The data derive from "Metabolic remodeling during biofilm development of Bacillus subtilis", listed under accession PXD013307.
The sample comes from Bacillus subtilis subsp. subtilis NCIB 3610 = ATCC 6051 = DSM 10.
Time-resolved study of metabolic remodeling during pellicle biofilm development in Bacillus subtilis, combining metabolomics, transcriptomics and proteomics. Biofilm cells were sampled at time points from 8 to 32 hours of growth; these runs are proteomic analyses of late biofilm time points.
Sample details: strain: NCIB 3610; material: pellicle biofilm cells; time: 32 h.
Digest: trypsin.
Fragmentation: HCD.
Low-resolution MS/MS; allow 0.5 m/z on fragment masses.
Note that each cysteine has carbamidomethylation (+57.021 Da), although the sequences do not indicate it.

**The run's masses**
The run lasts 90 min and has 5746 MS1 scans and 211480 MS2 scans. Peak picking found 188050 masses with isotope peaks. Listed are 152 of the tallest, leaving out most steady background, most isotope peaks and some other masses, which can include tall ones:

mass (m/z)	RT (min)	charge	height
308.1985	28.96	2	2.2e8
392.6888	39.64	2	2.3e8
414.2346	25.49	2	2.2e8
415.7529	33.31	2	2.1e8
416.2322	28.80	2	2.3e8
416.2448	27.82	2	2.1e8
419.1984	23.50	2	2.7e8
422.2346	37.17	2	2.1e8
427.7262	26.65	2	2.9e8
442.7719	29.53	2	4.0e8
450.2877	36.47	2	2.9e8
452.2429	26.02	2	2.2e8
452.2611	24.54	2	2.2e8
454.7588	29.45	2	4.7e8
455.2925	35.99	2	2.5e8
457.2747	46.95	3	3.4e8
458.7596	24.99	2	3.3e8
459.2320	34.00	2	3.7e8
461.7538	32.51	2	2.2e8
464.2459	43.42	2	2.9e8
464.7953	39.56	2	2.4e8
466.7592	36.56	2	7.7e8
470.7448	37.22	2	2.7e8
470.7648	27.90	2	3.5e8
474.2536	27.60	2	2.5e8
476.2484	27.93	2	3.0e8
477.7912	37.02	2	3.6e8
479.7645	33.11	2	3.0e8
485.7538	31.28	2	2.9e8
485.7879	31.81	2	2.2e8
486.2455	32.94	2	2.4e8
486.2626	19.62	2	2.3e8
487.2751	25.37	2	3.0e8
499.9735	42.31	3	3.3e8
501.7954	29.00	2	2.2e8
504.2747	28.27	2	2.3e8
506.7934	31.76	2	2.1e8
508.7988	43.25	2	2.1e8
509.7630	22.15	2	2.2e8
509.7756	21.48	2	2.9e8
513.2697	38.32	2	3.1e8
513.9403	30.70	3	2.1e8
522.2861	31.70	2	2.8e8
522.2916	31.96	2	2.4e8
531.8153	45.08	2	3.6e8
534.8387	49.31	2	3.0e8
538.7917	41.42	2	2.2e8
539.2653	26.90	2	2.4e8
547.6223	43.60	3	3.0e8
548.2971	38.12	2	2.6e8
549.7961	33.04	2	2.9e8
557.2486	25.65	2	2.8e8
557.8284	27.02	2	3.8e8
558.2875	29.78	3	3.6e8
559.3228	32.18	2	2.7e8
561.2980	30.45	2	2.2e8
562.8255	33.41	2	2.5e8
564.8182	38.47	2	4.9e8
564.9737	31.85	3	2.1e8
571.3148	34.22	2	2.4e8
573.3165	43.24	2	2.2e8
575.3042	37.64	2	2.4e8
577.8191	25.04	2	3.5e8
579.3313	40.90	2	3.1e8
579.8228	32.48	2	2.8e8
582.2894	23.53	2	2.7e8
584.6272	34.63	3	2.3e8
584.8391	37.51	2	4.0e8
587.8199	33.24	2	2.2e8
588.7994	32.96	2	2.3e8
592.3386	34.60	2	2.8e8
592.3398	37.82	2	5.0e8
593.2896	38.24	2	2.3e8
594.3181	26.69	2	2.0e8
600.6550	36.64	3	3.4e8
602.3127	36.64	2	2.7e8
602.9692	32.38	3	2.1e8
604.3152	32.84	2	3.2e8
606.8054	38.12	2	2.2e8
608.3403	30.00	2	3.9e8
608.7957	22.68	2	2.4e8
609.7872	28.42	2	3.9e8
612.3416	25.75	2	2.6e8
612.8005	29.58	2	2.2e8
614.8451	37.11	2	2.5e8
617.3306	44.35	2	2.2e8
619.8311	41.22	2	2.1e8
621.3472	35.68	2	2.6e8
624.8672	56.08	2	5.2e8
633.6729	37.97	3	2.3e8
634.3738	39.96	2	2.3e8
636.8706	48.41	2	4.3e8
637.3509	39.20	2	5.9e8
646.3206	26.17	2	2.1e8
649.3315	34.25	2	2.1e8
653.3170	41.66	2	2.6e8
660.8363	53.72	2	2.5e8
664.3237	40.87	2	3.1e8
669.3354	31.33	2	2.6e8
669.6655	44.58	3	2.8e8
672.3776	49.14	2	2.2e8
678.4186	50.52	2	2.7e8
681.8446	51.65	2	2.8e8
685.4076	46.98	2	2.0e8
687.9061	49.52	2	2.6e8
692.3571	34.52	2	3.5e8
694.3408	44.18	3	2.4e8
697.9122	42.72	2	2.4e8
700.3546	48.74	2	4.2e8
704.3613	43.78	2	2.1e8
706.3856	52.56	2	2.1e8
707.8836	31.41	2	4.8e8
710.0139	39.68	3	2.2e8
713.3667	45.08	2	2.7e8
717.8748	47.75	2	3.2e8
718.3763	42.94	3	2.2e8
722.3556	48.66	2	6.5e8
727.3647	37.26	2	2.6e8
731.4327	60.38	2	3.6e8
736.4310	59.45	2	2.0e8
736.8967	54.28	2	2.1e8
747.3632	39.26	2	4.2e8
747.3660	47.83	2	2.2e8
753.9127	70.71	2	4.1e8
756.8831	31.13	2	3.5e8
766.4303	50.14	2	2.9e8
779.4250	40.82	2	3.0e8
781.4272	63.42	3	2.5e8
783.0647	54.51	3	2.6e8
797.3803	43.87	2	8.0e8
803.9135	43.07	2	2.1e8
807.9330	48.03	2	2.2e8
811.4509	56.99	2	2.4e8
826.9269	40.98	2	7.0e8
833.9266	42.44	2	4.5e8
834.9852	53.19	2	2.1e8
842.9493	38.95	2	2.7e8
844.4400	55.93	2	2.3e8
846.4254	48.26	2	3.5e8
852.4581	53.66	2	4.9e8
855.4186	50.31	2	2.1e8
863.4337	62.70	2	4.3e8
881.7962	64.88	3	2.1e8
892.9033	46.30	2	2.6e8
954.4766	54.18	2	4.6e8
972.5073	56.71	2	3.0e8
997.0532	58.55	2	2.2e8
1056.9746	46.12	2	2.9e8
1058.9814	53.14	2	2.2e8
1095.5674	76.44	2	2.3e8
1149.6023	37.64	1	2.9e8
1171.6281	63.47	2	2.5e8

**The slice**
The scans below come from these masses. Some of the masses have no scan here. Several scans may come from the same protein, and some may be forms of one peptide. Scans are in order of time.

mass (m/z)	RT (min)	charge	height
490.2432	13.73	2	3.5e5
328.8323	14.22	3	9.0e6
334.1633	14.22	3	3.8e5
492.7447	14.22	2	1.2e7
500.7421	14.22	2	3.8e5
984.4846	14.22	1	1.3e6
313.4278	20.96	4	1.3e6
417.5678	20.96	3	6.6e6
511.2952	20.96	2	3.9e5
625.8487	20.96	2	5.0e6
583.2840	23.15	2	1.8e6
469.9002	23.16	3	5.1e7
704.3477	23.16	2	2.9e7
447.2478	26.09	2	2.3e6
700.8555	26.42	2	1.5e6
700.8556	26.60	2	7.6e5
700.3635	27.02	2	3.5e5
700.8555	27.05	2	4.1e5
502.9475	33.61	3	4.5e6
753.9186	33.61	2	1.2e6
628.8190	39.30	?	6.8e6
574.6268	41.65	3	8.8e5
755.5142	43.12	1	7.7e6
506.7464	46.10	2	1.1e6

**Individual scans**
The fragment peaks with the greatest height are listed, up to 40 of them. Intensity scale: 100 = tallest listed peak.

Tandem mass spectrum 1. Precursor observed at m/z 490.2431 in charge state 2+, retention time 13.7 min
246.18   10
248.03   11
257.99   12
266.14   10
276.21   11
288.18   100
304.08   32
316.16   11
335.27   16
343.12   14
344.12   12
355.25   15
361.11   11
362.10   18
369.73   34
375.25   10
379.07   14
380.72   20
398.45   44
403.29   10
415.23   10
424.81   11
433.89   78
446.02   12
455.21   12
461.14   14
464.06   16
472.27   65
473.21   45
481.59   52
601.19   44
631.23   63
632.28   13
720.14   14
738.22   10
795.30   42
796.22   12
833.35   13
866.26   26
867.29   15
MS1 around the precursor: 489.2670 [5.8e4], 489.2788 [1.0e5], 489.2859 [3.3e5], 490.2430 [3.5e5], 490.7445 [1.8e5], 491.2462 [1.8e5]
Interpretation: IAGHHEGMK
Confidence: 0.99
Source protein: Isoprenyl transferase (uppS, O31751)
Identified fragments:
| m/z | ion |
|---|---|
| 335.27 | y3 |
| 361.11 | b4-H2O |
| 369.73 | y6^2 |
| 379.07 | b4 |
| 398.45 | y7^2 |
| 433.89 | y8^2 |
| 464.06 | y4 |
| 481.59 | parent-H2O^2 |
| 601.19 | y5 |
| 738.22 | y6 |
| 795.30 | y7 |
| 796.22 | y7 isotope |
| 833.35 | b8 |
| 866.26 | y8 |
| 867.29 | y8 isotope |

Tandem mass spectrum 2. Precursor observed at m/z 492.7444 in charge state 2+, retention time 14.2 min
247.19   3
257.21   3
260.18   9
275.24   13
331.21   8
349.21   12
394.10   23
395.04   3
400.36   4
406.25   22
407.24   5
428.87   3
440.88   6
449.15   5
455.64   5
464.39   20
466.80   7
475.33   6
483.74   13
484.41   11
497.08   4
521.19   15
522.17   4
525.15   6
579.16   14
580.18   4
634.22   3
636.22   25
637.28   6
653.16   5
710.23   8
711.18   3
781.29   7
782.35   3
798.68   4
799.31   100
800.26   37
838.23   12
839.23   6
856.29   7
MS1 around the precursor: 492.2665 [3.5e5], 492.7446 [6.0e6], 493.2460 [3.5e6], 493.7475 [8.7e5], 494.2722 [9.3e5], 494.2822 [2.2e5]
Interpretation: GKYDDMKK
Confidence: 0.99
Source protein: Foldase protein PrsA (prsA, P24327)
Identified fragments:
| m/z | ion |
|---|---|
| 257.21 | y2-H2O |
| 275.24 | y2 |
| 331.21 | b3-H2O |
| 349.21 | b3 |
| 406.25 | y3 |
| 407.24 | y3 isotope |
| 464.39 | y7^2 |
| 483.74 | parent-H2O^2 |
| 521.19 | y4 |
| 522.17 | y4 isotope |
| 579.16 | b5 |
| 580.18 | b5 isotope |
| 636.22 | y5 |
| 637.28 | y5 isotope |
| 710.23 | b6 |
| 711.18 | b6 isotope |
| 781.29 | y6-H2O |
| 799.31 | y6 |
| 800.26 | y6 isotope |
| 838.23 | b7 |
| 839.23 | b7 isotope |

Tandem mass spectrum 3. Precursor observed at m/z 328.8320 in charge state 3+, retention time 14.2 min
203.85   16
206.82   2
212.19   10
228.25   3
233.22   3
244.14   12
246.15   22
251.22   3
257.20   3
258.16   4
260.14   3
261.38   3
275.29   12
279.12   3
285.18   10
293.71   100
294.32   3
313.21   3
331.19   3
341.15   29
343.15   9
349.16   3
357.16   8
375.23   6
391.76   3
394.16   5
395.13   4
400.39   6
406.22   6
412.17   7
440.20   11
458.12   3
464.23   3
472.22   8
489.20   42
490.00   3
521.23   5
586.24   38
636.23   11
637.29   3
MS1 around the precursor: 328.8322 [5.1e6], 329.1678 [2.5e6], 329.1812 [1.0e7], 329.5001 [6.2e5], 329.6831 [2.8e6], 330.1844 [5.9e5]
The same neutral mass as scan 2, in a different charge state and at about the same time. Recurring here: that scan's b3, y2, y3, y4 and y5.
Interpretation: GKYDDMKK
Confidence: 0.90
Source protein: Foldase protein PrsA (prsA, P24327)
Identified fragments:
| m/z | ion |
|---|---|
| 203.85 | y3^2 |
| 275.29 | y2 |
| 331.19 | b3-H2O |
| 349.16 | b3 |
| 400.39 | y6^2 |
| 406.22 | y3 |
| 521.23 | y4 |
| 636.23 | y5 |
| 637.29 | y5 isotope |

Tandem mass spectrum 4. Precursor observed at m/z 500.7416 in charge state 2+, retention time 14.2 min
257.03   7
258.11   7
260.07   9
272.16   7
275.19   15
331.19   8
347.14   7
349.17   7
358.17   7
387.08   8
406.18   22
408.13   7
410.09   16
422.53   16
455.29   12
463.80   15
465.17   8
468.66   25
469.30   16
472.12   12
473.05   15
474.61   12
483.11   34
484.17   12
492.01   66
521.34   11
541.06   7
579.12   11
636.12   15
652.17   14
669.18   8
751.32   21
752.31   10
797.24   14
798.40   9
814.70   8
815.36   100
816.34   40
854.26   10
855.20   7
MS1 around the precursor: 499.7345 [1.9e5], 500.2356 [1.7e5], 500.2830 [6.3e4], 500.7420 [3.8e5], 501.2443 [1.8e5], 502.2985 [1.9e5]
Relative to scan 2, the neutral mass is about 15.99 Da heavier. The peaks in common include that scan's b3, b5 and y2. Moved by the same mass, divided by the ion's charge: scan 2's b7 to 854.26, y5 to 652.17, y6 to 815.36, y7^2 to 472.12.
Interpretation: GKYDDM[+15.9949]KK
Confidence: 0.99
Source protein: Foldase protein PrsA (prsA, P24327)
Identified fragments:
| m/z | ion |
|---|---|
| 257.03 | y2-H2O |
| 258.11 | y2-NH3 |
| 275.19 | y2 |
| 331.19 | b3-H2O |
| 349.17 | b3 |
| 408.13 | y6^2 |
| 472.12 | y7^2 |
| 492.01 | parent-H2O^2 |
| 579.12 | b5 |
| 652.17 | y5 |
| 797.24 | y6-H2O |
| 798.40 | y6-H2O isotope |
| 815.36 | y6 |
| 816.34 | y6 isotope |
| 854.26 | b7 |

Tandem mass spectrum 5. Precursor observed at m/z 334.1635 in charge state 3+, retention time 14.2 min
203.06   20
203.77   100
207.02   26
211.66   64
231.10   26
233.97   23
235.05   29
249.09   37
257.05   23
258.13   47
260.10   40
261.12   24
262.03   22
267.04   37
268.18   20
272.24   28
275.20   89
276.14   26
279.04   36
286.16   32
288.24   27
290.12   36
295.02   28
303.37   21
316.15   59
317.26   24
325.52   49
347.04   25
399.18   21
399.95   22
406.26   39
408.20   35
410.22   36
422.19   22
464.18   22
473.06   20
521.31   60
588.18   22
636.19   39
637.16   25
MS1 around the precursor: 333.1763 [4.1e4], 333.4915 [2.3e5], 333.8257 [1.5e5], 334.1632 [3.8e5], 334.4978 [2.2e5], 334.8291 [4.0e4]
Against scan 3, the neutral mass is about 15.99 Da heavier. Shared peaks include scan 3's y2. Moved by the same mass, divided by the ion's charge: scan 3's y3 to 422.19, y6^2 to 408.20.
Interpretation: GKYDDM[+15.9949]KK
Confidence: 0.85
Close rivals: other [0.15]
Source protein: Foldase protein PrsA (prsA, P24327)
Identified fragments:
| m/z | ion |
|---|---|
| 275.20 | y2 |
| 290.12 | b5^2 |
| 408.20 | y6^2 |
| 422.19 | y3 |
| 464.18 | b4 |

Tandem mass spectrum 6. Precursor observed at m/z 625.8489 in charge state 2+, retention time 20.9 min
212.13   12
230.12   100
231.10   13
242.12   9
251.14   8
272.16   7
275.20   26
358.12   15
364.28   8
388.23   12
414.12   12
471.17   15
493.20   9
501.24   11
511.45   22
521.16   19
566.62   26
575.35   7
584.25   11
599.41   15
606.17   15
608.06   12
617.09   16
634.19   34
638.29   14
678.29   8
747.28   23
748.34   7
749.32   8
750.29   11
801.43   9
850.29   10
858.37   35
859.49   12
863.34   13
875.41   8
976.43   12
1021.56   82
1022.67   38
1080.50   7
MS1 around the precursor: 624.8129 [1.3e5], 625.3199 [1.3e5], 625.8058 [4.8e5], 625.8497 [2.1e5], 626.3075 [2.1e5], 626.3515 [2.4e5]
Interpretation: TQYGYHIIKK
Confidence: 0.99
Source protein: Foldase protein PrsA (prsA, P24327)
Identified fragments:
| m/z | ion |
|---|---|
| 212.13 | b2-H2O |
| 230.12 | b2 |
| 275.20 | y2 |
| 388.23 | y3 |
| 501.24 | y4 |
| 511.45 | y8^2 |
| 575.35 | y9^2 |
| 617.09 | parent-H2O^2 |
| 638.29 | y5 |
| 750.29 | b6 |
| 801.43 | y6 |
| 858.37 | y7 |
| 859.49 | y7 isotope |
| 863.34 | b7 |
| 976.43 | b8 |
| 1021.56 | y8 |
| 1022.67 | y8 isotope |

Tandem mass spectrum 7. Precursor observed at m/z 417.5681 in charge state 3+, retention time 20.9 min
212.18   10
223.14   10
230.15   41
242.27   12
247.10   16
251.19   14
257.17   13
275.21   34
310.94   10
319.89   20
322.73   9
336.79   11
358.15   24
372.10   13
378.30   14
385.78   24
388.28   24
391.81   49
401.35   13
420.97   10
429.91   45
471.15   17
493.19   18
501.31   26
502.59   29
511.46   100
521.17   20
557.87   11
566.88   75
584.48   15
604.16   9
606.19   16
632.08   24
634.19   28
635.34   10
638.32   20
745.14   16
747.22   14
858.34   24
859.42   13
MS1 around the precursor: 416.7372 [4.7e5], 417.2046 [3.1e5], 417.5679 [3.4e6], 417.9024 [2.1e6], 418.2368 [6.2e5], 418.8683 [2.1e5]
Same neutral mass as scan 6, in a different charge state and at about the same time. Recurring here: that scan's b2, y2, y3, y4, y5, y7 and y8^2.
Interpretation: TQYGYHIIKK
Confidence: 0.99
Source protein: Foldase protein PrsA (prsA, P24327)
Identified fragments:
| m/z | ion |
|---|---|
| 230.15 | b2 |
| 251.19 | y4^2 |
| 257.17 | y2-H2O |
| 275.21 | y2 |
| 319.89 | y5^2 |
| 388.28 | y3 |
| 401.35 | y6^2 |
| 429.91 | y7^2 |
| 501.31 | y4 |
| 511.46 | y8^2 |
| 638.32 | y5 |
| 858.34 | y7 |
| 859.42 | y7 isotope |

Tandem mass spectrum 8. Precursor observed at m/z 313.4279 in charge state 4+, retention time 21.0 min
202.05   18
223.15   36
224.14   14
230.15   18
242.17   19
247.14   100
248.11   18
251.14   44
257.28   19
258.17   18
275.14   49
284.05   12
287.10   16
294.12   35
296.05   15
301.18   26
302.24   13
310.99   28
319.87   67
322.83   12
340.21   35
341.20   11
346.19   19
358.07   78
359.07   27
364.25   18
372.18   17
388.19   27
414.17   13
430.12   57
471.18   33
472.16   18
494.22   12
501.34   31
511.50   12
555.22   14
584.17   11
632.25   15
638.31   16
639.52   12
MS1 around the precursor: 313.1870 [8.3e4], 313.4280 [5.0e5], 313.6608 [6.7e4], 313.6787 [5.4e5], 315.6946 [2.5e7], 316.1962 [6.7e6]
The same neutral mass as scan 7, at another charge and at about the same time. The peaks in common include that scan's y2, y3, y4, y4^2, y5, y5^2, y7^2 and y8^2.
Interpretation: TQYGYHIIKK
Confidence: 0.99
Source protein: Foldase protein PrsA (prsA, P24327)
Identified fragments:
| m/z | ion |
|---|---|
| 202.05 | a2 |
| 230.15 | b2 |
| 251.14 | y4^2 |
| 275.14 | y2 |
| 319.87 | y5^2 |
| 388.19 | y3 |
| 430.12 | y7^2 |
| 501.34 | y4 |
| 511.50 | y8^2 |
| 638.31 | y5 |

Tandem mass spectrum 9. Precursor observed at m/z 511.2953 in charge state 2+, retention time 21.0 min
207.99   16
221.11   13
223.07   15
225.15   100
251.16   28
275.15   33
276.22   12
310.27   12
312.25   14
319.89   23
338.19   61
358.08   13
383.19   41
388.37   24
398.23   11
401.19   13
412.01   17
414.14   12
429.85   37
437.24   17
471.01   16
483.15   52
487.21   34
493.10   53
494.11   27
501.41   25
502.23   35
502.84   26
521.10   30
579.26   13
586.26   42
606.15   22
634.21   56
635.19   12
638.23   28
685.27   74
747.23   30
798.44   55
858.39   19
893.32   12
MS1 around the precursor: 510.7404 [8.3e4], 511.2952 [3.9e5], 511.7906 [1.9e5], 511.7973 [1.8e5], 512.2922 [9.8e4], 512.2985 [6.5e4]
Compared with scan 7, this peptide measures about 229.11 Da lighter. Shared peaks include that scan's y3, y4, y4^2, y5, y5^2, y6^2, y7 and y7^2.
Interpretation: YGYHIIKK
Confidence: 0.99
Source protein: Foldase protein PrsA (prsA, P24327)
Identified fragments:
| m/z | ion |
|---|---|
| 221.11 | b2 |
| 251.16 | y4^2 |
| 275.15 | y2 |
| 319.89 | y5^2 |
| 388.37 | y3 |
| 401.19 | y6^2 |
| 429.85 | y7^2 |
| 501.41 | y4 |
| 502.23 | parent-H2O^2 |
| 521.10 | b4 |
| 634.21 | b5 |
| 635.19 | b5 isotope |
| 638.23 | y5 |
| 747.23 | b6 |
| 858.39 | y7 |

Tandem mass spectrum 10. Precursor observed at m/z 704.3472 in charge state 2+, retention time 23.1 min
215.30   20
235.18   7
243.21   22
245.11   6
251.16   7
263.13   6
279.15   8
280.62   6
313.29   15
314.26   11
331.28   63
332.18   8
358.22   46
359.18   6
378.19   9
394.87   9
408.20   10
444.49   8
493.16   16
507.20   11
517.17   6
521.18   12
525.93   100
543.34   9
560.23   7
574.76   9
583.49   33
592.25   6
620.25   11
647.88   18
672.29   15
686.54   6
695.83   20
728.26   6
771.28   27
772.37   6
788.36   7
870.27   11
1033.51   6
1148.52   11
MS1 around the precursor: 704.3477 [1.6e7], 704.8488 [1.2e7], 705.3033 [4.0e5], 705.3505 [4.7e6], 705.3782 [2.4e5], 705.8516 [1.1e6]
Interpretation: IEDYVVENDRR
Confidence: 0.99
Source protein: 2,3,4,5-tetrahydropyridine-2,6-dicarboxylate N-acetyltransferase (dapH, O34981)
Identified fragments:
| m/z | ion |
|---|---|
| 215.30 | a2 |
| 243.21 | b2 |
| 313.29 | y2-H2O |
| 331.28 | y2 |
| 358.22 | b3 |
| 359.18 | b3 isotope |
| 394.87 | y6^2 |
| 444.49 | y7^2 |
| 521.18 | b4 |
| 525.93 | y8^2 |
| 543.34 | y4-NH3 |
| 560.23 | y4 |
| 583.49 | y9^2 |
| 592.25 | a5 |
| 620.25 | b5 |
| 647.88 | y10^2 |
| 672.29 | y5-NH3 |
| 788.36 | y6 |
| 1033.51 | y8-NH3 |
| 1148.52 | y9-NH3 |

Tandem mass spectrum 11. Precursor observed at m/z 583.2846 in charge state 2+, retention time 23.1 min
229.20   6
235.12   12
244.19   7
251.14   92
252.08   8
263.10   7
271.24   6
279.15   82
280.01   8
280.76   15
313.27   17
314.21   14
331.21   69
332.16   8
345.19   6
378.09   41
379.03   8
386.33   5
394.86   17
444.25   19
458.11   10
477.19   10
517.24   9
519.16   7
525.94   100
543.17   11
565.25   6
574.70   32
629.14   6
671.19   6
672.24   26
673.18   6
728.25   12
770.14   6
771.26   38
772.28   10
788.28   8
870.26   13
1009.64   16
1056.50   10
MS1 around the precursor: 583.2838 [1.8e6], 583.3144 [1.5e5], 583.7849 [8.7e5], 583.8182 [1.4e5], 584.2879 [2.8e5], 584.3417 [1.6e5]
Against scan 10, the neutral mass is about 242.13 Da lighter. The two peak together, so the shorter may have broken off the longer in the ion source. Recurring here: that scan's y2, y6, y6^2, y7^2 and y8^2. Shifted by that mass: that scan's b4 to 279.15 (b2 here), b5 to 378.09 (b3 here).
Interpretation: DYVVENDRR
Confidence: 0.99
Source protein: 2,3,4,5-tetrahydropyridine-2,6-dicarboxylate N-acetyltransferase (dapH, O34981)
Identified fragments:
| m/z | ion |
|---|---|
| 251.14 | a2 |
| 279.15 | b2 |
| 280.76 | y4^2 |
| 331.21 | y2 |
| 345.19 | y5^2 |
| 378.09 | b3 |
| 379.03 | b3 isotope |
| 394.86 | y6^2 |
| 444.25 | y7^2 |
| 477.19 | b4 |
| 525.94 | y8^2 |
| 543.17 | y4-NH3 |
| 574.70 | parent-H2O^2 |
| 671.19 | y5-H2O |
| 672.24 | y5-NH3 |
| 673.18 | y5-NH3 isotope |
| 788.28 | y6 |

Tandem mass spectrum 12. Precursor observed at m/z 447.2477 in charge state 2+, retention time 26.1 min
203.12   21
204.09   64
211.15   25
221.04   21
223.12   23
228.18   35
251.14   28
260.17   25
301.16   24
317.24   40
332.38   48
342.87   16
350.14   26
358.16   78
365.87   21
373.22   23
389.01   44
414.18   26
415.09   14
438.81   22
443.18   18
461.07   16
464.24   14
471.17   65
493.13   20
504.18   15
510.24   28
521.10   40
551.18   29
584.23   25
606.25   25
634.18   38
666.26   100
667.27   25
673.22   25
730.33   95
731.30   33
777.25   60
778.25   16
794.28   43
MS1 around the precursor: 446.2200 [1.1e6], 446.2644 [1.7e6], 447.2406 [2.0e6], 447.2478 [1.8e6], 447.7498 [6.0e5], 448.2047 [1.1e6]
Against scan 9, this peptide measures about 128.10 Da lighter. Shared peaks include scan 9's b2, b4 and b5. Shifted by that mass, divided by the ion's charge: scan 9's y3 to 260.17 (y2 here), y4 to 373.22 (y3 here), y5 to 510.24 (y4 here), y7 to 730.33 (y6 here), y7^2 to 365.87 (y6^2 here).
Interpretation: YGYHIIK
Confidence: 0.99
Source protein: Foldase protein PrsA (prsA, P24327)
Identified fragments:
| m/z | ion |
|---|---|
| 221.04 | b2 |
| 260.17 | y2 |
| 365.87 | y6^2 |
| 373.22 | y3 |
| 493.13 | a4 or y4-NH3 |
| 510.24 | y4 |
| 521.10 | b4 |
| 606.25 | a5 |
| 634.18 | b5 |
| 673.22 | y5 |
| 730.33 | y6 |
| 731.30 | y6 isotope |

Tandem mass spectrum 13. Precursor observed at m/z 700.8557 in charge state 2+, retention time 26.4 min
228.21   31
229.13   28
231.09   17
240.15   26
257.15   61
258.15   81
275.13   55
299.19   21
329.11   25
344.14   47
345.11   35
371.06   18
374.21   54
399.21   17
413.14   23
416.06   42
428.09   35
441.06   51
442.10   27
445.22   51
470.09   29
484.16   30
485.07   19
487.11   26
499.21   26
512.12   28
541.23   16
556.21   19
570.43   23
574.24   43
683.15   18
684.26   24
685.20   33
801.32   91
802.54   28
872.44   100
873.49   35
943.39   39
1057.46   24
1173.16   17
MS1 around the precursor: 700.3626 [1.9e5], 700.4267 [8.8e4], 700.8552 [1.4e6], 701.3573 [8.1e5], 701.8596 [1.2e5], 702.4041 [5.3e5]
Interpretation: LN[+0.9840]DNAAVQEAVQK
Confidence: 0.90
Close rivals: LNDN[+0.9840]AAVQEAVQK [0.05]
Source protein: Foldase protein PrsA (prsA, P24327)
Identified fragments, taking the likeliest candidate:
| m/z | ion |
|---|---|
| 257.15 | y2-H2O |
| 258.15 | y2-NH3 |
| 275.13 | y2 |
| 344.14 | b3 |
| 374.21 | y3 |
| 441.06 | b4-NH3 |
| 445.22 | y4 |
| 512.12 | b5-NH3 |
| 556.21 | y5-H2O |
| 574.24 | y5 |
| 684.26 | y6-H2O |
| 801.32 | y7 |
| 872.44 | y8 |
| 873.49 | y8 isotope |
| 943.39 | y9 |
| 1057.46 | y10 |

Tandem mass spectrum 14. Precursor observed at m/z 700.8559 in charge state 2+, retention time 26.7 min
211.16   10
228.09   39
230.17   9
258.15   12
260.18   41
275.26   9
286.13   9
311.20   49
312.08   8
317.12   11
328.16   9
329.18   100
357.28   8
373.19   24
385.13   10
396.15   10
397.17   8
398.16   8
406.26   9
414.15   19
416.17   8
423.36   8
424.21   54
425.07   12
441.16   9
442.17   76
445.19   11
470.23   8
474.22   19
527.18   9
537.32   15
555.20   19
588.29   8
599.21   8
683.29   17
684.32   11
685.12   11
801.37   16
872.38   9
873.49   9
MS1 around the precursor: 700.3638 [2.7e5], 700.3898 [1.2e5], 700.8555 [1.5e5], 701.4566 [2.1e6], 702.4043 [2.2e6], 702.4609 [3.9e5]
Interpretation: LNDN[+0.9840]AAVQEAVQK
Confidence: 0.30
Close rivals: LN[+0.9840]DNAAVQEAVQK [0.10]; other [0.60]
Source protein: Foldase protein PrsA (prsA, P24327), if the peptide is right
Identified fragments, taking the likeliest candidate:
| m/z | ion |
|---|---|
| 211.16 | b2-NH3 |
| 228.09 | b2 |
| 258.15 | y2-NH3 |
| 275.26 | y2 |
| 441.16 | b4-NH3 |
| 445.19 | y4 |
| 801.37 | y7 |
| 872.38 | y8 |

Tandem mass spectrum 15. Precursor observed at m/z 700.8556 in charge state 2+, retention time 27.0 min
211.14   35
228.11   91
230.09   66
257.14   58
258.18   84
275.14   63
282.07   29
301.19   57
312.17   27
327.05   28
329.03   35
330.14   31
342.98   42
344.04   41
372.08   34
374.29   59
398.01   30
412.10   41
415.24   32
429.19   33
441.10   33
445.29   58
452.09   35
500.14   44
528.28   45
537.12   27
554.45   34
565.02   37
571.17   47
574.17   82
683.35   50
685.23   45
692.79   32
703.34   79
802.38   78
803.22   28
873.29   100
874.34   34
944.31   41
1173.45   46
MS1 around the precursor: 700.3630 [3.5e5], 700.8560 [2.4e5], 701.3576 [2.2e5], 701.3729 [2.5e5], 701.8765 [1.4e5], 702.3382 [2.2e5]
Same precursor as scan 13. A modification may sit on another residue here, which would move the fragments between the two sites. The peaks in common include that scan's y2, y3, y4 and y5.
Interpretation: LNDNAAVQ[+0.9840]EAVQK
Confidence: 0.99
Source protein: Foldase protein PrsA (prsA, P24327)
Identified fragments:
| m/z | ion |
|---|---|
| 211.14 | b2-NH3 |
| 228.11 | b2 |
| 257.14 | y2-H2O |
| 275.14 | y2 |
| 342.98 | b3 |
| 374.29 | y3 |
| 445.29 | y4 |
| 528.28 | b5 |
| 574.17 | y5 |
| 703.34 | y6 |
| 802.38 | y7 |
| 803.22 | y7 isotope |
| 873.29 | y8 |
| 874.34 | y8 isotope |
| 944.31 | y9 |
| 1173.45 | y11 |

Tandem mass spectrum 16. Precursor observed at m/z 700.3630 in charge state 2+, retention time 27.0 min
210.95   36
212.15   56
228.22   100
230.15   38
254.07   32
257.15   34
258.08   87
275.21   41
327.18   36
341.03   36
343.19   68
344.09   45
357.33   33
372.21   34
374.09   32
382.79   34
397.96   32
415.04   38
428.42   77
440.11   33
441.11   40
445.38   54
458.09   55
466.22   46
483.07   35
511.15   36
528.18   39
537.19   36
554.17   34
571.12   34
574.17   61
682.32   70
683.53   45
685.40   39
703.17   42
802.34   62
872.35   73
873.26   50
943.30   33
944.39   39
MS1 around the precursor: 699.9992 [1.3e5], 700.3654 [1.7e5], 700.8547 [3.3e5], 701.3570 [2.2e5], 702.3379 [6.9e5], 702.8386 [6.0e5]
Compared with scan 15, the neutral mass is about 0.99 Da lighter. Recurring here: scan 15's b2, b3, b5, y2, y3, y4 and y5.
Interpretation: LNDNAAVQEAVQK
Confidence: 0.99
Source protein: Foldase protein PrsA (prsA, P24327)
Identified fragments:
| m/z | ion |
|---|---|
| 228.22 | b2 |
| 257.15 | y2-H2O |
| 275.21 | y2 |
| 343.19 | b3 |
| 374.09 | y3 |
| 445.38 | y4 |
| 528.18 | b5 |
| 574.17 | y5 |
| 872.35 | y8 |
| 873.26 | y8 isotope |
| 943.30 | y9 |

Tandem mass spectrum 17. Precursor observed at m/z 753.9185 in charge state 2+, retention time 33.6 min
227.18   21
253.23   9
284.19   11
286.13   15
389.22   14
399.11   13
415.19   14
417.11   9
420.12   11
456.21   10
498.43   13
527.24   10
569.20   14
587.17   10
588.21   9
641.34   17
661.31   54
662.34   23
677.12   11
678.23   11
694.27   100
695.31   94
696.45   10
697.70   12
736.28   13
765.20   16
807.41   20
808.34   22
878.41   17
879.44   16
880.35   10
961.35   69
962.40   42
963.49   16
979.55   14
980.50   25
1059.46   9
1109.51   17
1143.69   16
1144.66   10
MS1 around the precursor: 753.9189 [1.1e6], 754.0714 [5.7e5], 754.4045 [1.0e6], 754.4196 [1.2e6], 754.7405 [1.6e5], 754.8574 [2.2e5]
Interpretation: IIGDETALPAHTLR
Confidence: 0.99
Source protein: Isoprenyl transferase (uppS, O31751)
Identified fragments:
| m/z | ion |
|---|---|
| 227.18 | b2 |
| 284.19 | b3 |
| 389.22 | y3 |
| 399.11 | b4 |
| 694.27 | y6 |
| 807.41 | y7 |
| 878.41 | y8 |
| 979.55 | y9 |

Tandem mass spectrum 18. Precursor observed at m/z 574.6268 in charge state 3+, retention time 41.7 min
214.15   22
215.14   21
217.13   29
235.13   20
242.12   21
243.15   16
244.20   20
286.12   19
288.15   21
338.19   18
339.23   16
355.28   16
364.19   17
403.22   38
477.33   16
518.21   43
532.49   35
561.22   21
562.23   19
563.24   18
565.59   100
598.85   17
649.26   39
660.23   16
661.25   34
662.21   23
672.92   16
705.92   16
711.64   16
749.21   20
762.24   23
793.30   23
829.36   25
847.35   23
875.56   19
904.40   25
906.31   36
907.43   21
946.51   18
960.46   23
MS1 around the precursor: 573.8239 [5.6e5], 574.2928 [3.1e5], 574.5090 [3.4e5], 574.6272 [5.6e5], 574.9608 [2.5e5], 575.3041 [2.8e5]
Interpretation: GEIPEHIAIIMDGNGR
Confidence: 0.99
Source protein: Isoprenyl transferase (uppS, O31751)
Identified fragments:
| m/z | ion |
|---|---|
| 214.15 | y2-H2O |
| 403.22 | y4 |
| 518.21 | y5 |
| 598.85 | y11^2 |
| 649.26 | y6 |
| 660.23 | b12^2 |
| 762.24 | y7 |
| 829.36 | b8-H2O |
| 847.35 | b8 |
| 875.56 | y8 |
| 946.51 | y9 |
| 960.46 | b9 |

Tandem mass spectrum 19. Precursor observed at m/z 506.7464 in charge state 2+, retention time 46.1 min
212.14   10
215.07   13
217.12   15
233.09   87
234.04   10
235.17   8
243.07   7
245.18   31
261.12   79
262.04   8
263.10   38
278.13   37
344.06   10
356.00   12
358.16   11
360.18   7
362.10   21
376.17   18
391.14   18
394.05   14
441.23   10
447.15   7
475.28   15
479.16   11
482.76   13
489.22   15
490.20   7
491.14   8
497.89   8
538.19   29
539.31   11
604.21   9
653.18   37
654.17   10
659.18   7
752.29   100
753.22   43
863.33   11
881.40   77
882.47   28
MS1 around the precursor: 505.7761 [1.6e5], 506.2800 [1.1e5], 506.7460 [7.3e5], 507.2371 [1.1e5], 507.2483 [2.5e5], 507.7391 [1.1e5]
Interpretation: MEVDFLMK
Confidence: 0.99
Source protein: Isoprenyl transferase (uppS, O31751)
Identified fragments:
| m/z | ion |
|---|---|
| 233.09 | a2 |
| 243.07 | b2-H2O |
| 261.12 | b2 |
| 278.13 | y2 |
| 360.18 | b3 |
| 391.14 | y3 |
| 441.23 | y7^2 |
| 447.15 | a4 |
| 475.28 | b4 |
| 497.89 | parent-H2O^2 |
| 538.19 | y4 |
| 539.31 | y4 isotope |
| 604.21 | b5-H2O |
| 653.18 | y5 |
| 654.17 | y5 isotope |
| 752.29 | y6 |
| 753.22 | y6 isotope |
| 863.33 | y7-H2O |
| 881.40 | y7 |
| 882.47 | y7 isotope |

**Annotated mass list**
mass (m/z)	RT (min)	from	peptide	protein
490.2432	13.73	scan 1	IAGHHEGMK	uppS
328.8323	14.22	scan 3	GKYDDMKK	prsA
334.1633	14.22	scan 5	GKYDDM[+15.9949]KK	prsA
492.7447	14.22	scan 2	GKYDDMKK	prsA
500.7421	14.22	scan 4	GKYDDM[+15.9949]KK	prsA
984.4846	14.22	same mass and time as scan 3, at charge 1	GKYDDMKK	prsA
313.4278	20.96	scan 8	TQYGYHIIKK	prsA
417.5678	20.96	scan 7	TQYGYHIIKK	prsA
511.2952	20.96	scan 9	YGYHIIKK	prsA
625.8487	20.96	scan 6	TQYGYHIIKK	prsA
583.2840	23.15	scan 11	DYVVENDRR	dapH
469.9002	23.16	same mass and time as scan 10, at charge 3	IEDYVVENDRR	dapH
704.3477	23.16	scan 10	IEDYVVENDRR	dapH
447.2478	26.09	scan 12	YGYHIIK	prsA
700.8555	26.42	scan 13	LN[+0.9840]DNAAVQEAVQK (site uncertain)	prsA
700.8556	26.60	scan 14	LNDN[+0.9840]AAVQEAVQK (only a guess)	prsA, if the peptide is right
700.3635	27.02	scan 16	LNDNAAVQEAVQK	prsA
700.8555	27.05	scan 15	LNDNAAVQ[+0.9840]EAVQK	prsA
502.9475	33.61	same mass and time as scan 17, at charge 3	IIGDETALPAHTLR	uppS
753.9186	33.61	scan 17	IIGDETALPAHTLR	uppS
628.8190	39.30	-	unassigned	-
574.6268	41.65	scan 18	GEIPEHIAIIMDGNGR	uppS
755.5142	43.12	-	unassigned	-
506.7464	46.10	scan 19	MEVDFLMK	uppS

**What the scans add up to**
- Scans 1, 17, 18 and 19: 4 peptides of Isoprenyl transferase (uppS, O31751). These scans cover residues 29-44, 54-62, 94-101 and 123-136 of its 260 residues.
- Scans 2, 3, 4, 5, 6, 7, 8, 9, 12, 13, 15 and 16: 5 peptides of Foldase protein PrsA (prsA, P24327). These scans cover residues 213-222, 227-234 and 245-257 of its 292 residues. Scan 14 may belong here too.
- Scans 10 and 11: 2 peptides of 2,3,4,5-tetrahydropyridine-2,6-dicarboxylate N-acetyltransferase (dapH, O34981). These scans cover residues 68-78 of its 236 residues.